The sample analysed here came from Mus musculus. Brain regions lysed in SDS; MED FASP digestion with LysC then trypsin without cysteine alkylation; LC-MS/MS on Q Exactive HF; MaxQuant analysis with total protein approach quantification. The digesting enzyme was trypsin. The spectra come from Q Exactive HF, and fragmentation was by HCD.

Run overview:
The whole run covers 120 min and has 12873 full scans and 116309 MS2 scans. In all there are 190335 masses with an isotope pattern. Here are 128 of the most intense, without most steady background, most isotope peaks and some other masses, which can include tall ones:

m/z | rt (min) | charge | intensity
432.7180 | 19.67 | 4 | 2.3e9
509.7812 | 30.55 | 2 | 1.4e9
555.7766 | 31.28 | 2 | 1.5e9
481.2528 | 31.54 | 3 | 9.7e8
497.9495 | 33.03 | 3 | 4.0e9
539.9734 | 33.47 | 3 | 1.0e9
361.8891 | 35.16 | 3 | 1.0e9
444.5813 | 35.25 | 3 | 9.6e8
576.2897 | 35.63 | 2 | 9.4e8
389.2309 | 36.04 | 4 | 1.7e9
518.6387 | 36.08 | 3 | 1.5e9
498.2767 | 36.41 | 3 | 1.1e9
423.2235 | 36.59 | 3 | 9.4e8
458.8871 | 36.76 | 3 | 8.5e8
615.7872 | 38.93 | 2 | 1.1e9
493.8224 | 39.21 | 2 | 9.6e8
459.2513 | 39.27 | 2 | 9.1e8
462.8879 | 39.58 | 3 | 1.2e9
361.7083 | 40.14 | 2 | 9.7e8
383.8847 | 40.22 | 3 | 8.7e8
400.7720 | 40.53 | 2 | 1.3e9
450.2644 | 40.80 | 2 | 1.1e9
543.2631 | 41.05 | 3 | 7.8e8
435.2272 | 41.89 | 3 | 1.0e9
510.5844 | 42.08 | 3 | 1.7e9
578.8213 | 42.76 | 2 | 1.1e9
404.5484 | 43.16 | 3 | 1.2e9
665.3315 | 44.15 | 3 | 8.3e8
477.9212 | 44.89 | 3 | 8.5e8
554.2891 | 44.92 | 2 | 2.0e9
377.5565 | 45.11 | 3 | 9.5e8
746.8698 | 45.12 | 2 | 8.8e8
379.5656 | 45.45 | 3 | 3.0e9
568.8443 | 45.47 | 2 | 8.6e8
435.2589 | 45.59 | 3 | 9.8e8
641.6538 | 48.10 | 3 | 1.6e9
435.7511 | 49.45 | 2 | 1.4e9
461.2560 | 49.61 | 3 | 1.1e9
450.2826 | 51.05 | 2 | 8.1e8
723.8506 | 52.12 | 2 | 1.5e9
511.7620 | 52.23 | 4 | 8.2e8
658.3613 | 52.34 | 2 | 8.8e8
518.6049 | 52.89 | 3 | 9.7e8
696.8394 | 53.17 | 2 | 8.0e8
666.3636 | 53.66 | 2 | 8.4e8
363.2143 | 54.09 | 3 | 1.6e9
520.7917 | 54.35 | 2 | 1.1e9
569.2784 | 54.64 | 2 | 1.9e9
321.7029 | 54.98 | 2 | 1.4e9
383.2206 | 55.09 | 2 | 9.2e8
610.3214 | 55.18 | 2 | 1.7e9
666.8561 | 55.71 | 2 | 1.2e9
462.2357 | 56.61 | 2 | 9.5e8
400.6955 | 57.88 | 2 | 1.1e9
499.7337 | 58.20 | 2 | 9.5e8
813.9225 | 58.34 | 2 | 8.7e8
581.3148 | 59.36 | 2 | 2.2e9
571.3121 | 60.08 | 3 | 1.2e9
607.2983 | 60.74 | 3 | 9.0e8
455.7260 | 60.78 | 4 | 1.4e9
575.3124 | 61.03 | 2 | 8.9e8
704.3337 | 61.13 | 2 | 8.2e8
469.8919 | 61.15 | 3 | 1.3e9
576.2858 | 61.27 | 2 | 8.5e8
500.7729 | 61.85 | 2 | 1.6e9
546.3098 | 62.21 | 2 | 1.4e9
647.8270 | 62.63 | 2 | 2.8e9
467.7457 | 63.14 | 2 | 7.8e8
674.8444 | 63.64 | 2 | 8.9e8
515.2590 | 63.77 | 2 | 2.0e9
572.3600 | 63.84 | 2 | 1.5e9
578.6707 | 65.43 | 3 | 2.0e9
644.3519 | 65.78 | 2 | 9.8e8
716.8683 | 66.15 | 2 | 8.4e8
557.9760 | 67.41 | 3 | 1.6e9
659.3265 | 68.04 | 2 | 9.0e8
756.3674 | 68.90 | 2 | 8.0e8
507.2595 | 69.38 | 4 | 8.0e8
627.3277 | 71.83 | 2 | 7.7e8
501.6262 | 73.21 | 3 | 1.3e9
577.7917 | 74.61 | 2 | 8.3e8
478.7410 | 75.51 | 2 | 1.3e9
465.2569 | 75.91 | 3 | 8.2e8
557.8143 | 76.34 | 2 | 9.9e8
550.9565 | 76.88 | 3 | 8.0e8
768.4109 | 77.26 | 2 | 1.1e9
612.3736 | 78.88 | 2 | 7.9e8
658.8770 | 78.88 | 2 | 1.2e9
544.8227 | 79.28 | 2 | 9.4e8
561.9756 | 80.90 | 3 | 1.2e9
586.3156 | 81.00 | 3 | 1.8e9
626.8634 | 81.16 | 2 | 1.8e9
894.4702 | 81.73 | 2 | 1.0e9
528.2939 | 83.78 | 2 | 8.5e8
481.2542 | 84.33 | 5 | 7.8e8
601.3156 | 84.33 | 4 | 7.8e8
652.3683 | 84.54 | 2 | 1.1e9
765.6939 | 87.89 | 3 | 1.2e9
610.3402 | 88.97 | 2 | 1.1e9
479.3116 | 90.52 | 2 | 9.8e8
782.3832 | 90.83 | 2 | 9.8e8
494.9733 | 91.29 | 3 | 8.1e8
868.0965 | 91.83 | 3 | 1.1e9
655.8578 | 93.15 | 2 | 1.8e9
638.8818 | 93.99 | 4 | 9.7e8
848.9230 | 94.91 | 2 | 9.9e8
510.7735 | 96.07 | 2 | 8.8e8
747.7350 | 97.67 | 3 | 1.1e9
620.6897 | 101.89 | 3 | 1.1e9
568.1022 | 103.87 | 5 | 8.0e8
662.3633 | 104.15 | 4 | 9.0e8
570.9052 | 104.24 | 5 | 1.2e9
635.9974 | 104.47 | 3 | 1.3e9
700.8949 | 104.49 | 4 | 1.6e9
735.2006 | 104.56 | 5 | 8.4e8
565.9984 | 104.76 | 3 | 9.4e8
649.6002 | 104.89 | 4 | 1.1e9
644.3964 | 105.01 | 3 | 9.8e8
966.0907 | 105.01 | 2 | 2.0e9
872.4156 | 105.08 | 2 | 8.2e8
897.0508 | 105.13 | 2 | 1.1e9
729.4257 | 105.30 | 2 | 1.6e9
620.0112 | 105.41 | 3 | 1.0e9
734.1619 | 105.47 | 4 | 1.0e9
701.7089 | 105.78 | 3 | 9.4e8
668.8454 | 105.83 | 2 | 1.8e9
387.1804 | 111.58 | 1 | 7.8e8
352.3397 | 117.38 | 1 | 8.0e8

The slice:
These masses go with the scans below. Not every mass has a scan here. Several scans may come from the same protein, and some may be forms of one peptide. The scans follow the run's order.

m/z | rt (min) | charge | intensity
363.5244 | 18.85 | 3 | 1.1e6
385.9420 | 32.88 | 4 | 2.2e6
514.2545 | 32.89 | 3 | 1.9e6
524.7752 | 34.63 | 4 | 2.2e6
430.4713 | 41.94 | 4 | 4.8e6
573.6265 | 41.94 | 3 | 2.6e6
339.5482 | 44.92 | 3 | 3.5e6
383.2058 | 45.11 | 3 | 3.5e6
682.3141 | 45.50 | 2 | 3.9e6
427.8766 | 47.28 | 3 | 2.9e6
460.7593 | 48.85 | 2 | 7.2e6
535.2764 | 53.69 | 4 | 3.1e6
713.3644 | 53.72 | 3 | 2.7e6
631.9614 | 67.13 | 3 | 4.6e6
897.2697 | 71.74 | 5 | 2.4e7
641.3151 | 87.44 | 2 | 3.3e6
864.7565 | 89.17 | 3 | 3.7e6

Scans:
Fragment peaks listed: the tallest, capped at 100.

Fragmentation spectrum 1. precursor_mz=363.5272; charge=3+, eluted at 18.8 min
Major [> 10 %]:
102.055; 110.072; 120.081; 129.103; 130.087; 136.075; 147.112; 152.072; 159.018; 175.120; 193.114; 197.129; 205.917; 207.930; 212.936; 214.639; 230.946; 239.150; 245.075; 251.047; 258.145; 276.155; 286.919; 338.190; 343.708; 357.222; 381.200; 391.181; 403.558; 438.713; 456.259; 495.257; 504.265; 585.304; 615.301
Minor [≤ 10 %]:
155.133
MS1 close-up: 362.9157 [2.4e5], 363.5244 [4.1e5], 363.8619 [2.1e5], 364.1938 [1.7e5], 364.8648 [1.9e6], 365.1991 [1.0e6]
Peptide: VREAELDEK
Confidence in the match: probable, 90%
Identified fragments: 102.06 (imm E), 120.08 (b2-NH3^2+), 129.10 (y1-H2O), 130.09 (y1-NH3), 147.11 (y1), 193.11 (b3^2+), 239.15 (b2-NH3), 245.08 (DE internal), 258.15 (y2-H2O), 276.16 (y2), 357.22 (a3), 391.18 (y3), 456.26 (b4), 495.26 (y8^2+), 504.27 (y4), 585.30 (b5), 615.30 (y5-H2O)

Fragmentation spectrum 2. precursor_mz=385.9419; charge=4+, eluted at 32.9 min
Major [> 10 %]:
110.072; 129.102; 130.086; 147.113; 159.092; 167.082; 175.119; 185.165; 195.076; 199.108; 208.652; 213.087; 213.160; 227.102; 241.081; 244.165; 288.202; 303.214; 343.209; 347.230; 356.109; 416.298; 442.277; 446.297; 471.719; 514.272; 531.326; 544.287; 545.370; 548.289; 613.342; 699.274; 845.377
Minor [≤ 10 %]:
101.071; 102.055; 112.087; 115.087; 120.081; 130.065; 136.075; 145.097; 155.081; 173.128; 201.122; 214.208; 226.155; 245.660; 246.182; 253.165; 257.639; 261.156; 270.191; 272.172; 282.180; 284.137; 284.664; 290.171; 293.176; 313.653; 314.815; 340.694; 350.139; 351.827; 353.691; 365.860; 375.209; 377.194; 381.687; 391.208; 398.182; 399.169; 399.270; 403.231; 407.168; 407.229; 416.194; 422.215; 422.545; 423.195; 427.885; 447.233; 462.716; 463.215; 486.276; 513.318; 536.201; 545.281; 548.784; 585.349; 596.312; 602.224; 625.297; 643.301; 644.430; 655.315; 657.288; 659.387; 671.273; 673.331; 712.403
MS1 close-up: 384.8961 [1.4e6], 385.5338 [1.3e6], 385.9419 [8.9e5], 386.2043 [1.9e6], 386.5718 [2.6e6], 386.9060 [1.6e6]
Peptide: QMWSGRDTHVAPR
Confidence in the match: probable, 90%
Identified fragments: 101.07 (a1), 110.07 (imm H), 112.09 (imm R-NH3), 159.09 (imm W), 175.12 (y1), 272.17 (y2), 290.17 (y5^2+), 340.69 (y6^2+), 343.21 (y3), 365.86 (y10^3+), 381.69 (precursor-NH3^4+), 427.89 (y11^3+), 442.28 (y4), 548.29 (y10^2+)
Another precursor seems to contribute: SARAQVVVTVK (3+, m/z 386.57): 147.11 (y1), 246.18 (y2), 347.23 (y3), 446.30 (y4), 514.27 (b5), 545.37 (y5), 613.34 (b6)

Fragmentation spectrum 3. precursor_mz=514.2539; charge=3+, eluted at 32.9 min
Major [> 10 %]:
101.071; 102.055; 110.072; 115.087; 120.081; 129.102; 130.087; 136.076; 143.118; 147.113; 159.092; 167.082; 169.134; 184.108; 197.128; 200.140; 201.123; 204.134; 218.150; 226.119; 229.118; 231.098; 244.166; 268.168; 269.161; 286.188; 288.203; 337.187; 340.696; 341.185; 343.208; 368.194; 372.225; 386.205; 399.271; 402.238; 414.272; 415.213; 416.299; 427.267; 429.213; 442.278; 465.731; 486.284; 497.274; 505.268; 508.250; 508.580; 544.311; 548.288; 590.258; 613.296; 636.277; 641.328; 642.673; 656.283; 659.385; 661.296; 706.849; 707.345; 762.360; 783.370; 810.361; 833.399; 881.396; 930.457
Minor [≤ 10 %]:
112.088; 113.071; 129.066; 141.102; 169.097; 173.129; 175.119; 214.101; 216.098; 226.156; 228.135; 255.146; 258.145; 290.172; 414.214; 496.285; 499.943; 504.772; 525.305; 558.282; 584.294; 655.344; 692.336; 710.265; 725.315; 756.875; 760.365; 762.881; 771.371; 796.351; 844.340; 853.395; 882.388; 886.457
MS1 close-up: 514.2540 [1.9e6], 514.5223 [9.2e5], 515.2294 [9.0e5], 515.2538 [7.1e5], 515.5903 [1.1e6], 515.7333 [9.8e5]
Same neutral mass as scan 2, at another charge and at about the same time. The peaks in common include scan 2's y1, y3, y4, y5^2+, y6^2+ and y10^2+.
Peptide: QMWSGRDTHVAPR
Confidence in the match: confident, 99%
Identified fragments: 101.07 (a1), 110.07 (imm H), 112.09 (imm R-NH3), 159.09 (imm W), 175.12 (y1), 255.15 (y2-NH3), 290.17 (y5^2+), 340.70 (y6^2+), 343.21 (y3), 442.28 (y4), 504.77 (y9^2+), 508.25 (precursor-H2O^3+), 508.58 (precursor-NH3^3+), 548.29 (y10^2+), 641.33 (y11^2+), 706.85 (y12^2+), 707.35 (y12^2+ 13C), 844.34 (b7-NH3)

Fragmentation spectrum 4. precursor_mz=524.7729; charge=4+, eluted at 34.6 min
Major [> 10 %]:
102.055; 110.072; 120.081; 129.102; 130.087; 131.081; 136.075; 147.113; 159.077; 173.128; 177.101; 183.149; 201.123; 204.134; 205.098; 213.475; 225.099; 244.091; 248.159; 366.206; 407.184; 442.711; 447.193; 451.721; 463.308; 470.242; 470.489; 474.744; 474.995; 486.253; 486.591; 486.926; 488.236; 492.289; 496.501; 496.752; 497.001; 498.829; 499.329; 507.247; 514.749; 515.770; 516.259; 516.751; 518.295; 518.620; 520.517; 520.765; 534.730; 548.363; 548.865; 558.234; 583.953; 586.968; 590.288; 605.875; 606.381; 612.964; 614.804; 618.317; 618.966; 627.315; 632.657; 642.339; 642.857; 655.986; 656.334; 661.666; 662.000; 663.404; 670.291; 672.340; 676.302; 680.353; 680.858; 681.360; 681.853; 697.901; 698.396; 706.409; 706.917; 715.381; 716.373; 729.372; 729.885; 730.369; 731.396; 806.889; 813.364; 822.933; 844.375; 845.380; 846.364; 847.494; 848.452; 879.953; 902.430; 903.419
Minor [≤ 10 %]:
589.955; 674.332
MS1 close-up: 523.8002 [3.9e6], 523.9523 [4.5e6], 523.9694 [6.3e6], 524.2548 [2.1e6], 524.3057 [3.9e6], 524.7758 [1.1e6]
Peptide: LSHDNTGARYLHLAREDK
Confidence in the match: probable, 90%
Identified fragments: 102.06 (imm E), 110.07 (imm H), 129.10 (y1-H2O), 130.09 (y1-NH3), 136.08 (imm Y), 147.11 (y1), 173.13 (a2), 201.12 (b2), 366.21 (y6^2+), 474.74 (y16^4+), 475.00 (y16^4+ 13C), 496.50 (y17^4+), 496.75 (y17^4+ 13C), 497.00 (y17^4+ 13C2), 520.52 (precursor-NH3^4+), 520.77 (precursor-NH3^4+ 13C), 586.97 (y15^3+), 614.80 (b11^2+), 618.32 (y5), 632.66 (y16^3+), 642.34 (y10-NH3^2+), 661.67 (y17^3+), 662.00 (y17^3+ 13C), 674.33 (b12-H2O^2+), 731.40 (y6), 879.95 (y15^2+)

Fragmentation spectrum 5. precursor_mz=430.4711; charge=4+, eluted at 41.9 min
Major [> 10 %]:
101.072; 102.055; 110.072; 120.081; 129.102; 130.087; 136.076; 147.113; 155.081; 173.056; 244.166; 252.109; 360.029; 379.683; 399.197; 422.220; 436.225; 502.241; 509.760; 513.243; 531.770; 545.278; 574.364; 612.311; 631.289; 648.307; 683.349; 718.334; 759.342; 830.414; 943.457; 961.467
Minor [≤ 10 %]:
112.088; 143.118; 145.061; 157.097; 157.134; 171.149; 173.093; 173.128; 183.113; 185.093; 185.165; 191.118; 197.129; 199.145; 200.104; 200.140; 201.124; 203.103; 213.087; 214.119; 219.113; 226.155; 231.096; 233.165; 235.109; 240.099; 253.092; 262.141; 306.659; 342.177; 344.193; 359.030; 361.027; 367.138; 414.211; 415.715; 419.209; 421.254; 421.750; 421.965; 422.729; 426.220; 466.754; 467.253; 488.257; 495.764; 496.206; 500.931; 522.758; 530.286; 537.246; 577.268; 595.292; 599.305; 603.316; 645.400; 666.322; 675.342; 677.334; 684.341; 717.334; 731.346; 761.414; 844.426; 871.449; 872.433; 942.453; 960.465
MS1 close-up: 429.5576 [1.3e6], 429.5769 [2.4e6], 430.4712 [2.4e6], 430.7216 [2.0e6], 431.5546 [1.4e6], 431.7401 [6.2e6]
Peptide: QAYREQLFAVNHDK
Confidence in the match: confident, 99%
Identified fragments: 101.07 (a1), 102.06 (imm E), 110.07 (imm H), 112.09 (imm R-NH3), 120.08 (imm F), 129.10 (y1-H2O), 130.09 (y1-NH3), 136.08 (imm Y), 147.11 (y1), 191.12 (FA-CO internal), 200.10 (b2), 214.12 (VN internal), 219.11 (FA internal), 235.11 (AY internal), 252.11 (NH internal), 253.09 (HD internal), 262.14 (y2), 306.66 (y5^2+), 342.18 (y6^2+), 367.14 (NHD internal), 379.68 (b6-H2O^2+), 399.20 (y3), 414.21 (REQ internal), 415.72 (y7^2+), 426.22 (precursor-NH3^4+), 436.23 (b7-H2O^2+), 502.24 (b4-NH3), 509.76 (b8-H2O^2+), 513.24 (y4), 545.28 (b9-H2O^2+), 595.29 (y5-NH3), 612.31 (y5), 631.29 (b5-NH3), 648.31 (b5), 666.32 (y6-NH3), 683.35 (y6), 759.34 (b6-NH3), 830.41 (y7), 871.45 (b7-H2O), 872.43 (b7-NH3)

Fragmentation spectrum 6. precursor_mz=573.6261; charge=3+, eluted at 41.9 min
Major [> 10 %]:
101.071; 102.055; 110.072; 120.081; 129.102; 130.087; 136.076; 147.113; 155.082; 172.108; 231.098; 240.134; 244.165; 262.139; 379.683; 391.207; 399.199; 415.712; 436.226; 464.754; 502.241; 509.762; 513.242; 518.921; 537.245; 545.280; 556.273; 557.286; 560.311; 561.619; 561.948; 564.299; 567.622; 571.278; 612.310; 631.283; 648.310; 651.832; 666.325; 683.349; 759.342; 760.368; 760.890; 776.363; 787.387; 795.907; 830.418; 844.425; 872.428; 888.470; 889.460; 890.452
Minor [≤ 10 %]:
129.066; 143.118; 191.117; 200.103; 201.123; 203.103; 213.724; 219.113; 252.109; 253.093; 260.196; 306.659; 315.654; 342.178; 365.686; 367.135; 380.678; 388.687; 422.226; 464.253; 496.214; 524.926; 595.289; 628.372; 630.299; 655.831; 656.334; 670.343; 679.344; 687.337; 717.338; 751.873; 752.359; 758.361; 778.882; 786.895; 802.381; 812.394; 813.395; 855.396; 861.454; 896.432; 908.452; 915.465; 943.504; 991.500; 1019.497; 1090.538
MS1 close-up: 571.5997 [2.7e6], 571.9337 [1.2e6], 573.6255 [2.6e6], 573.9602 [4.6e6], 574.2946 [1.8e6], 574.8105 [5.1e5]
The same neutral mass as scan 5, in a different charge state and at about the same time. Recurring here: that scan's y3, y4, y5, y5^2+, y6, y6^2+, y7 and y7^2+.
Peptide: QAYREQLFAVNHDK
Confidence in the match: confident, 99%
Identified fragments: 101.07 (a1), 102.06 (imm E), 110.07 (imm H), 120.08 (imm F), 129.10 (y1-H2O), 130.09 (y1-NH3), 136.08 (imm Y), 147.11 (y1), 172.11 (a2), 191.12 (FA-CO internal), 200.10 (b2), 219.11 (FA internal), 252.11 (NH internal), 253.09 (HD internal), 262.14 (y2), 306.66 (y5^2+), 315.65 (b5-H2O^2+), 342.18 (y6^2+), 367.14 (NHD internal), 379.68 (b6-H2O^2+), 388.69 (b6^2+), 391.21 (AYR internal), 399.20 (y3), 415.71 (y7^2+), 436.23 (b7-H2O^2+), 496.21 (y4-NH3), 502.24 (b4-NH3), 509.76 (b8-H2O^2+), 513.24 (y4), 545.28 (b9-H2O^2+), 567.62 (precursor-H2O^3+), 595.29 (y5-NH3), 612.31 (y5), 630.30 (b5-H2O), 631.28 (b5-NH3), 648.31 (b5), 651.83 (b11-H2O^2+), 666.33 (y6-NH3), 670.34 (y11-NH3^2+), 683.35 (y6), 751.87 (y12-NH3^2+), 758.36 (b6-H2O), 759.34 (b6-NH3), 776.36 (b6), 787.39 (y13-NH3^2+), 795.91 (y13^2+), 813.40 (y7-NH3), 830.42 (y7), 861.45 (a7), 872.43 (b7-NH3), 889.46 (b7), 943.50 (y8), 1019.50 (b8-NH3), 1090.54 (b9-NH3)

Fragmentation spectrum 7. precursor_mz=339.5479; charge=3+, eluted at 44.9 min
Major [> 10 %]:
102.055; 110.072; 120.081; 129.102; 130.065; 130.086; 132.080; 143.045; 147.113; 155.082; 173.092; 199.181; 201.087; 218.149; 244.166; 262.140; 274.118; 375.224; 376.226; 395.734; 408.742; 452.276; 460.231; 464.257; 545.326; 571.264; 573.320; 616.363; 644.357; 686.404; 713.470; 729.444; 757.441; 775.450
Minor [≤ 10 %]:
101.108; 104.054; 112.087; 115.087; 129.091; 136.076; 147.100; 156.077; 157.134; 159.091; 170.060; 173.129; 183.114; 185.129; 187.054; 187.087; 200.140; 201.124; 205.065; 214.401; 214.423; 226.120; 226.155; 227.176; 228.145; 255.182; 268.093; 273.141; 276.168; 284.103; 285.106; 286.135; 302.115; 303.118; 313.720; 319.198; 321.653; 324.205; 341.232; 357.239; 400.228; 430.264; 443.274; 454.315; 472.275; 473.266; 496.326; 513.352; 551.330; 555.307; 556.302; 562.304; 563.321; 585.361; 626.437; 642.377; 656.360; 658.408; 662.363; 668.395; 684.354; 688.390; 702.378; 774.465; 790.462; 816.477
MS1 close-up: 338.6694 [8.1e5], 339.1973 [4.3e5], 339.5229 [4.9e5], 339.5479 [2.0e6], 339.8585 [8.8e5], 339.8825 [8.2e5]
Peptide: ILARLMTAK
Confidence in the match: confident, 99%
Identified fragments: 101.11 (imm K), 104.05 (imm M), 112.09 (imm R-NH3), 129.10 (y1-H2O), 130.09 (y1-NH3), 147.11 (y1), 199.18 (a2), 200.14 (y2-H2O), 201.12 (y2-NH3), 218.15 (y2), 227.18 (b2), 319.20 (y3), 341.23 (LAR internal), 395.73 (y7^2+), 443.27 (y8-H2O^2+), 452.28 (y8^2+), 454.32 (b4), 563.32 (y5), 790.46 (y7)

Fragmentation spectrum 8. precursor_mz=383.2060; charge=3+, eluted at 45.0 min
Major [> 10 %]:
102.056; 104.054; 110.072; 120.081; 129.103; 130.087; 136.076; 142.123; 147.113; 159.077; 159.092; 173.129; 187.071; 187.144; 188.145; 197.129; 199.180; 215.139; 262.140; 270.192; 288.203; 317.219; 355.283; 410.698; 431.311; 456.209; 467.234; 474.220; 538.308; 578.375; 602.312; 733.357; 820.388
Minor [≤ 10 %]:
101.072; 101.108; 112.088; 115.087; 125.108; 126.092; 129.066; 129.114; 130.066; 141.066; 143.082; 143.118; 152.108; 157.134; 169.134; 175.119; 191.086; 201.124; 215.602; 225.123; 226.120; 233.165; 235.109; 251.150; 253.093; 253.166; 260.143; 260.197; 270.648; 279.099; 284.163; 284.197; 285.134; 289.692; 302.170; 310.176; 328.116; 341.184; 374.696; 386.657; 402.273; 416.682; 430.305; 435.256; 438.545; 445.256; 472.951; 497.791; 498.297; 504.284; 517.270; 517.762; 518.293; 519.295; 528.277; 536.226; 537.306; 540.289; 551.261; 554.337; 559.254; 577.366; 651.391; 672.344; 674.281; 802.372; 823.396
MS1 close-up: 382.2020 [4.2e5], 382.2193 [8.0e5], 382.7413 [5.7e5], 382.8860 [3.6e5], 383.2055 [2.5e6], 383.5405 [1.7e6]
Peptide: LTLSMKPDDK
Confidence in the match: confident, 99%
Identified fragments: 101.11 (imm K), 104.05 (imm M), 129.10 (y1-H2O), 130.09 (y1-NH3), 147.11 (y1), 187.14 (a2), 197.13 (b2-H2O), 215.14 (b2), 262.14 (y2), 284.16 (TLS-H2O internal), 302.17 (TLS internal), 328.12 (PDD internal), 341.18 (KPD internal), 410.70 (y7^2+), 456.21 (y4-H2O), 474.22 (y4), 517.76 (y9^2+), 602.31 (y5), 733.36 (y6), 802.37 (y7-H2O), 820.39 (y7)

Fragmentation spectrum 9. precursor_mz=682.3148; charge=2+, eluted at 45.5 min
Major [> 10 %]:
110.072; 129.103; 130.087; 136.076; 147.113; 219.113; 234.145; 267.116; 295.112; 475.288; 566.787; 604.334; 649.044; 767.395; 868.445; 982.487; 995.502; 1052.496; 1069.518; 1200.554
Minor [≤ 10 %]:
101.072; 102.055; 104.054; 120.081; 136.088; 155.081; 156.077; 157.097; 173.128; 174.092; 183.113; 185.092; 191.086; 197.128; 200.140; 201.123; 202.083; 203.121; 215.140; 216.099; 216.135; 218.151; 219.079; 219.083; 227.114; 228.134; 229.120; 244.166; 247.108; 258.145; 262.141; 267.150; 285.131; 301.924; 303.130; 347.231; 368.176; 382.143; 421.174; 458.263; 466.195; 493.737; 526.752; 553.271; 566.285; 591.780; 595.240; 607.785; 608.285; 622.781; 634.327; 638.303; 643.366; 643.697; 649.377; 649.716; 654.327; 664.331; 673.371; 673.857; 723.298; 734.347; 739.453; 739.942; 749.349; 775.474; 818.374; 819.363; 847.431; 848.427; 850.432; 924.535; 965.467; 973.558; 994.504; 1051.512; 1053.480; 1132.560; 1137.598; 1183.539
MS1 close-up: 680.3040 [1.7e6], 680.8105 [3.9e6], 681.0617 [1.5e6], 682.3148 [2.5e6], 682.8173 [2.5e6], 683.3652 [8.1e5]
Peptide: YMSNTYEQLSK
Confidence in the match: confident, 99%
Identified fragments: 101.07 (imm Q), 102.06 (imm E), 104.05 (imm M), 129.10 (y1-H2O), 130.09 (y1-NH3), 136.08 (imm Y), 147.11 (y1), 173.13 (LS-CO internal), 183.11 (LS-H2O internal), 191.09 (MS-CO internal), 201.12 (LS internal), 202.08 (SN internal), 216.10 (NT internal), 216.14 (y2-H2O), 219.08 (MS internal), 234.15 (y2), 267.12 (a2), 295.11 (b2), 303.13 (SNT internal), 347.23 (y3), 382.14 (b3), 421.17 (YEQ internal), 458.26 (y4-NH3), 466.20 (SNTY internal), 475.29 (y4), 526.75 (y9-NH3^2+), 591.78 (y10-H2O^2+), 604.33 (y5), 767.40 (y6), 850.43 (y7-H2O), 868.45 (y7), 965.47 (y8-NH3), 982.49 (y8), 1051.51 (y9-H2O), 1052.50 (y9-NH3), 1069.52 (y9), 1183.54 (y10-NH3), 1200.55 (y10)

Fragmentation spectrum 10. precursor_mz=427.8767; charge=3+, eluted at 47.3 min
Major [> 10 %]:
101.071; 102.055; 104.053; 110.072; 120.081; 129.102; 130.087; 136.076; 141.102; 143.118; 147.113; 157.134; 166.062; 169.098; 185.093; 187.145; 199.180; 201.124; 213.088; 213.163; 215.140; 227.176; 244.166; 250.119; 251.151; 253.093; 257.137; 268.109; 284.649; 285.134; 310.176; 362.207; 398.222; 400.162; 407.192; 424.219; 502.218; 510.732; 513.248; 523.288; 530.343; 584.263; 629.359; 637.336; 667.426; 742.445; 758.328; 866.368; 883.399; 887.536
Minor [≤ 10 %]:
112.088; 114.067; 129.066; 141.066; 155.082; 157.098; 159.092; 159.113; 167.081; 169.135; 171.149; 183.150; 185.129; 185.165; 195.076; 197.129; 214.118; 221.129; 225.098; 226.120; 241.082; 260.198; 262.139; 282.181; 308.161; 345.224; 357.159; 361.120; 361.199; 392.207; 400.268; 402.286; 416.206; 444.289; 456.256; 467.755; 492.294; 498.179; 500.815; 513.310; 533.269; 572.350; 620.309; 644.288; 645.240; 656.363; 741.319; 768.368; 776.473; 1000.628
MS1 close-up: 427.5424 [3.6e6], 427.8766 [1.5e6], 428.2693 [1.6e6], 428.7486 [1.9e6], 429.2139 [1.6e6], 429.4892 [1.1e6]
Peptide: IFHDMNVNYK isolated at M+1
Confidence in the match: confident, 99%
Identified fragments: 104.05 (imm M), 110.07 (imm H), 120.08 (imm F), 129.10 (y1-H2O), 130.09 (y1-NH3), 136.08 (imm Y), 147.11 (y1), 214.12 (NV internal), 225.10 (HD-CO internal), 253.09 (HD internal), 285.13 (FH internal), 310.18 (y2), 361.12 (DMN internal), 398.22 (b3), 400.16 (FHD internal), 407.19 (y3-NH3), 424.22 (y3), 498.18 (HDMN internal), 502.22 (y8-NH3^2+), 510.73 (y8^2+), 513.25 (b4), 523.29 (y4), 584.26 (y9^2+), 620.31 (y5-NH3), 637.34 (y5), 644.29 (b5), 758.33 (b6), 768.37 (y6), 866.37 (y7-NH3), 883.40 (y7)

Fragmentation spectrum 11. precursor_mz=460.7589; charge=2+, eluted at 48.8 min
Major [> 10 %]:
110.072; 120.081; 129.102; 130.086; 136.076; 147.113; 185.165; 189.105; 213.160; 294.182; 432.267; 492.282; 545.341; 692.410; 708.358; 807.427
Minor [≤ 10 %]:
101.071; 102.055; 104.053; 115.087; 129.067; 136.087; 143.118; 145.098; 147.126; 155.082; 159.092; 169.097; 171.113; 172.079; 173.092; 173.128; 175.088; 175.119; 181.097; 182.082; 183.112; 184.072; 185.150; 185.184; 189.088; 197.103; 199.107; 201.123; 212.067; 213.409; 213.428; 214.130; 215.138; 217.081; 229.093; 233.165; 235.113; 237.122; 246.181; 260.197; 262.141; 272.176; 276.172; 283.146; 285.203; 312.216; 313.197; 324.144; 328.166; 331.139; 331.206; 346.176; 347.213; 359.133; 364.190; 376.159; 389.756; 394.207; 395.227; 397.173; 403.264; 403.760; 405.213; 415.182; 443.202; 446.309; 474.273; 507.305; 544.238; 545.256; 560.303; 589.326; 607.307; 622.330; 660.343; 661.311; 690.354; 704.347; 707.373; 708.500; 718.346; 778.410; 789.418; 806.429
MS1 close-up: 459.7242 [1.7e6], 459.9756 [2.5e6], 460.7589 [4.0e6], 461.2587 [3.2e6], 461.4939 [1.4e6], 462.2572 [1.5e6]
Peptide: LVTDPTFK
Confidence in the match: confident, 99%
Identified fragments: 120.08 (imm F), 129.10 (y1-H2O), 130.09 (y1-NH3), 147.11 (y1), 171.11 (PT-CO internal), 173.13 (VT-CO internal), 181.10 (PT-H2O internal), 183.11 (VT-H2O internal), 185.17 (a2), 189.09 (TD-CO internal), 199.11 (PT internal), 201.12 (VT internal), 213.16 (b2), 217.08 (TD internal), 276.17 (y2-H2O), 294.18 (y2), 328.17 (PTF-H2O internal), 346.18 (PTF internal), 395.23 (y3), 415.18 (TDPT internal), 474.27 (y4-H2O), 492.28 (y4), 607.31 (y5), 708.36 (y6), 789.42 (y7-H2O), 807.43 (y7)

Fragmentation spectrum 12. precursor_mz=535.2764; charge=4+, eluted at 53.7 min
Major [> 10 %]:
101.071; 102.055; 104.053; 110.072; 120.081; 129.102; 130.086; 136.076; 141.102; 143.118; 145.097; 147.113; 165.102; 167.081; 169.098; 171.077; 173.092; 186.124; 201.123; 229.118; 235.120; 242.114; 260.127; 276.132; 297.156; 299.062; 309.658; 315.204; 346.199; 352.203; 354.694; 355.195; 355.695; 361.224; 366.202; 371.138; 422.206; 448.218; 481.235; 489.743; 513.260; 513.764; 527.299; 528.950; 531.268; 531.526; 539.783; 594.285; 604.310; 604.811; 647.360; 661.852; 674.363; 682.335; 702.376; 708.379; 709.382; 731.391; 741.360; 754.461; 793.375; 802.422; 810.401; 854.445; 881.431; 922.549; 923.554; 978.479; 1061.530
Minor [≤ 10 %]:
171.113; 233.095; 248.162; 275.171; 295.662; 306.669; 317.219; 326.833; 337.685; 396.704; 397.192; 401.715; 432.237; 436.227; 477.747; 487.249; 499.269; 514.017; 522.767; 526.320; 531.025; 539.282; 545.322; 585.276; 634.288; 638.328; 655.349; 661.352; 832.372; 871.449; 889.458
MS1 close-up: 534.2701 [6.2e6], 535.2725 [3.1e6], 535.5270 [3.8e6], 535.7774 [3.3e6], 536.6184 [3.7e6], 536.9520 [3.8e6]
Peptide: FQRLEQSTAVPAQPHWDK
Confidence in the match: confident, 99%
Identified fragments: 101.07 (imm Q), 102.06 (imm E), 110.07 (imm H), 120.08 (imm F), 129.10 (y1-H2O), 130.09 (y1-NH3), 141.10 (PA-CO internal), 143.12 (AV-CO internal), 145.10 (TA-CO internal), 147.11 (y1), 169.10 (PA internal), 171.11 (AV internal), 173.09 (TA internal), 235.12 (PH internal), 276.13 (b2), 297.16 (PAQ internal), 326.83 (y8^3+), 337.69 (b5^2+), 397.19 (y6-NH3^2+), 401.72 (b6^2+), 432.24 (b3), 436.23 (b7-H2O^2+), 448.22 (y3), 481.24 (y8-NH3^2+), 487.25 (b8-NH3^2+), 489.74 (y8^2+), 522.77 (b9-NH3^2+), 527.30 (b4-H2O), 531.03 (precursor-NH3^4+), 531.27 (b9^2+), 539.28 (y9^2+), 539.78 (y9^2+ 13C), 545.32 (b4), 585.28 (y4), 674.36 (b5), 682.34 (y5), 793.38 (y6-NH3), 802.42 (b6), 810.40 (y6), 871.45 (b7-H2O), 881.43 (y7), 889.46 (b7), 978.48 (y8), 1061.53 (b9)

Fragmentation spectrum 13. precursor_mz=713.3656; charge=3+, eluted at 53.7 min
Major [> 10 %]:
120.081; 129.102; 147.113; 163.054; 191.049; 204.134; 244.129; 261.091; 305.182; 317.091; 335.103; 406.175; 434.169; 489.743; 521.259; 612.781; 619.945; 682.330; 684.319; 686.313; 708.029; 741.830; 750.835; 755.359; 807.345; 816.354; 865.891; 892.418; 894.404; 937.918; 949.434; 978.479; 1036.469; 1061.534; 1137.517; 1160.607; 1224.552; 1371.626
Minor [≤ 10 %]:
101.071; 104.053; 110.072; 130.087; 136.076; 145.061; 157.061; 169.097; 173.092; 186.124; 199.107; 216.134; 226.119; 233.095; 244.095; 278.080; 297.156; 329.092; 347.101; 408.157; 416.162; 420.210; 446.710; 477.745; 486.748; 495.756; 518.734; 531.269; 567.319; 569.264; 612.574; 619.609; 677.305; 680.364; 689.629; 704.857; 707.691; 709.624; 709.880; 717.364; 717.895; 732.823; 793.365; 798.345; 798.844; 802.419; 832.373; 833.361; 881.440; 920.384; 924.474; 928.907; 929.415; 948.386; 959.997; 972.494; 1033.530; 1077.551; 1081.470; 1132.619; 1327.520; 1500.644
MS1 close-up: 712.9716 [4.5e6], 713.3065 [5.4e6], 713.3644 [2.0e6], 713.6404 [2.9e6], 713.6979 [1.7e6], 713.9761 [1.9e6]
Same neutral mass as scan 12, in a different charge state and at about the same time. The peaks in common include scan 12's b6, b9, b9^2+, y1, y5, y8 and y8^2+.
Peptide: FQRLEQSTAVPAQPHWDK
Confidence in the match: probable, 90%
Identified fragments: 101.07 (imm Q), 110.07 (imm H), 120.08 (imm F), 129.10 (y1-H2O), 130.09 (y1-NH3), 147.11 (y1), 244.13 (y2-H2O), 486.75 (b8-H2O^2+), 489.74 (y8^2+), 495.76 (b8^2+), 531.27 (b9^2+), 682.33 (y5), 707.69 (precursor-NH3^3+), 708.03 (precursor-NH3^3+ 13C), 793.37 (y6-NH3), 802.42 (b6), 972.49 (b8-H2O), 978.48 (y8), 1061.53 (b9), 1077.55 (y9), 1160.61 (b10)

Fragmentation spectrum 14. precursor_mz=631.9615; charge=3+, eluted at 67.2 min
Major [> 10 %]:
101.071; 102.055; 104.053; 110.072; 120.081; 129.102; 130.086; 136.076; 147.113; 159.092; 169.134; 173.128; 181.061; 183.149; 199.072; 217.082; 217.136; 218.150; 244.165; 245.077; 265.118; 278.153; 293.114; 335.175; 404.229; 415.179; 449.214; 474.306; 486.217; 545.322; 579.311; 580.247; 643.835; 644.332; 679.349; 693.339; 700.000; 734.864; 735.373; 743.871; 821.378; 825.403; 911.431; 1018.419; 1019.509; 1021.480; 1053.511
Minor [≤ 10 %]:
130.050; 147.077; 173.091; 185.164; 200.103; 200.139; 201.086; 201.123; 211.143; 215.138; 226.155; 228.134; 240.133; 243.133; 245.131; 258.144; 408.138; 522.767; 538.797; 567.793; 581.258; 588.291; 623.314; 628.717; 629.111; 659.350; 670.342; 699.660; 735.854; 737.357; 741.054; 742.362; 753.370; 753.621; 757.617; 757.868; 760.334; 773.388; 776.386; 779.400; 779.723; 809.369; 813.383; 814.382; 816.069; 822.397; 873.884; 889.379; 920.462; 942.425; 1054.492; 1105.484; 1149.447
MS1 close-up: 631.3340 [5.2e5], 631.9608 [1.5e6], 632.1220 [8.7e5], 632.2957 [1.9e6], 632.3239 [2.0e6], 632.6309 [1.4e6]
Peptide: DEYEAEINRDNPLGMK
Confidence in the match: confident, 99%
Identified fragments: 102.06 (imm E), 104.05 (imm M), 129.10 (y1-H2O), 130.09 (y1-NH3), 136.08 (imm Y), 147.11 (y1), 173.09 (EA-CO internal), 183.15 (PL-CO internal), 200.14 (IN-CO internal), 201.09 (EA internal), 211.14 (PL internal), 215.14 (EI-CO internal), 217.08 (a2), 228.13 (IN internal), 243.13 (EI internal), 245.08 (b2), 265.12 (EY-CO internal), 278.15 (y2), 293.11 (EY internal), 335.18 (y3), 408.14 (b3), 522.77 (y9^2+), 579.31 (y10^2+), 643.84 (y11^2+), 644.33 (y11^2+ 13C), 659.35 (y6), 670.34 (y12-H2O^2+), 679.35 (y12^2+), 734.86 (y13-H2O^2+), 743.87 (y13^2+), 825.40 (y14^2+)

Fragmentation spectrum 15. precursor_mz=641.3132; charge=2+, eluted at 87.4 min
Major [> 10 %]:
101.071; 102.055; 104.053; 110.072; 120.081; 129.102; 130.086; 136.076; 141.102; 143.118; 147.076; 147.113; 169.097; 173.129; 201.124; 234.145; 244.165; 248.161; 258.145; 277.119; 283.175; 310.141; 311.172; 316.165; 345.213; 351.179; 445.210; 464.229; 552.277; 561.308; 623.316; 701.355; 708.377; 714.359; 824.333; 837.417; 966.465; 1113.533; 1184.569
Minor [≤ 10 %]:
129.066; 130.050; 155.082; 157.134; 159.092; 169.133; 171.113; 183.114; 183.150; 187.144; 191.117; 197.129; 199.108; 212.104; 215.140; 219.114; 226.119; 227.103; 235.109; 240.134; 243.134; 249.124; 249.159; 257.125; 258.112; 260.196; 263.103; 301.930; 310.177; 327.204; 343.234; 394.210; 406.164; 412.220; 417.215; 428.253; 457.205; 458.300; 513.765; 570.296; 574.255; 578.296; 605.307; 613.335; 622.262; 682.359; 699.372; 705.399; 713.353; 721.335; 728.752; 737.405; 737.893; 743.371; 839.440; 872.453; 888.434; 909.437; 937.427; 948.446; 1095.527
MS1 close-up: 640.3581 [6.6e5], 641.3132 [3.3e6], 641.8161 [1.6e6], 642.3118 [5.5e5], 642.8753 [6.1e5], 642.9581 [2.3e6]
Peptide: unknown

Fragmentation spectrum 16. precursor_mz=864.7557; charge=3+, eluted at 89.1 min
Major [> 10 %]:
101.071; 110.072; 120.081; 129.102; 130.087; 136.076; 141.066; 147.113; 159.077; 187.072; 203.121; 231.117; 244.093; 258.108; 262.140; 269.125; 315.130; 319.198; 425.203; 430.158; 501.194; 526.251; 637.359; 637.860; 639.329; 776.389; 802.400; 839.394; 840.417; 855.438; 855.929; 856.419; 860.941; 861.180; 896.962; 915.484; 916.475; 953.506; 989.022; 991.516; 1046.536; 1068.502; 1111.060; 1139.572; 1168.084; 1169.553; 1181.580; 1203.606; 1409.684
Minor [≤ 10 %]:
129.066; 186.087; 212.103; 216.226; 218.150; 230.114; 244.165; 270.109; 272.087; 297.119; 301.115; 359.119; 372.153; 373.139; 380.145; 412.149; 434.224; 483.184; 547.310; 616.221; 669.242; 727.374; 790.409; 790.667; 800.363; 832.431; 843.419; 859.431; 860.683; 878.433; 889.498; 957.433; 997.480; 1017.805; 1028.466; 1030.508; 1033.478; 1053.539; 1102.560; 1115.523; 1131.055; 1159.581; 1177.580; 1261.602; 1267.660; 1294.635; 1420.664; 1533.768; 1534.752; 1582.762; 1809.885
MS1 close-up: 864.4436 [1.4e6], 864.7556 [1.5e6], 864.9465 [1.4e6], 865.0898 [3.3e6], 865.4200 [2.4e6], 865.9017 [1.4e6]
Peptide: ADAGGEDAILQTRTYDLYITYDK
Confidence in the match: confident, 99%
Identified fragments: 101.07 (imm Q), 129.07 (AG internal), 129.10 (y1-H2O), 130.09 (y1-NH3), 136.08 (imm Y), 147.11 (y1), 159.08 (a2), 186.09 (AGG internal), 187.07 (b2), 230.11 (a3), 244.09 (DAG internal), 258.11 (b3), 262.14 (y2), 297.12 (b4-H2O), 301.12 (DAGG internal), 315.13 (b4), 359.12 (GGED internal), 372.15 (b5), 373.14 (GEDA internal), 380.15 (TYD internal), 425.20 (y3), 483.18 (b6-H2O), 501.19 (b6), 526.25 (y4), 616.22 (b7), 639.33 (y5), 669.24 (b8-H2O), 776.39 (y12^2+), 802.40 (y6), 839.39 (b16^2+), 840.42 (y13^2+), 896.96 (y14^2+), 915.48 (y7), 953.51 (y15^2+), 989.02 (y16^2+), 1030.51 (y8), 1046.54 (y17^2+), 1111.06 (y18^2+), 1131.06 (y19-NH3^2+), 1139.57 (y19^2+), 1168.08 (y20^2+), 1203.61 (y21^2+), 1294.64 (y10), 1533.77 (y12-H2O), 1534.75 (y12-NH3)

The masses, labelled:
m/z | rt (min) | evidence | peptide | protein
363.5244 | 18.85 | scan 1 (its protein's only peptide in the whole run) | VREAELDEK | Ank2 (rests on one peptide)
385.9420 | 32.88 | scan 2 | QMWSGRDTHVAPR | Usp4
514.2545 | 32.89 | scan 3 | QMWSGRDTHVAPR | Usp4
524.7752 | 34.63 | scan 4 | LSHDNTGARYLHLAREDK | Pitrm1
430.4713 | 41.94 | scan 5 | QAYREQLFAVNHDK | Pitrm1
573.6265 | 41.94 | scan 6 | QAYREQLFAVNHDK | Pitrm1
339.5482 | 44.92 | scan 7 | ILARLMTAK | Pitrm1
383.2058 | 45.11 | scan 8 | LTLSMKPDDK | Pitrm1
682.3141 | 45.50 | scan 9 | YMSNTYEQLSK | Usp4
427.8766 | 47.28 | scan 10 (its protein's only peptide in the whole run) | IFHDMNVNYK isolated at M+1 | Glrx2 (rests on one peptide)
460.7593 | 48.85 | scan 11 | LVTDPTFK | Pitrm1
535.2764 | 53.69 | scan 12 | FQRLEQSTAVPAQPHWDK | Pitrm1
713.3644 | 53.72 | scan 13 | FQRLEQSTAVPAQPHWDK | Pitrm1
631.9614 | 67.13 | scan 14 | DEYEAEINRDNPLGMK | Usp4
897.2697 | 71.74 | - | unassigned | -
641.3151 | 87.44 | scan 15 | unassigned | -
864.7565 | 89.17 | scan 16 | ADAGGEDAILQTRTYDLYITYDK | Atg3

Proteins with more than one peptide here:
- Scans 2, 3, 9 and 14: 3 peptides of Ubiquitin carboxyl-terminal hydrolase 4 (Usp4, P35123). These scans cover residues 187-197, 333-348 and 361-373 of its 962 residues.
- Scans 4, 5, 6, 7, 8, 11, 12 and 13: 6 peptides of Presequence protease, mitochondrial (Pitrm1, Q8K411). These scans cover residues 67-84, 288-305, 500-509, 841-848, 884-892 and 986-999 of its 1036 residues.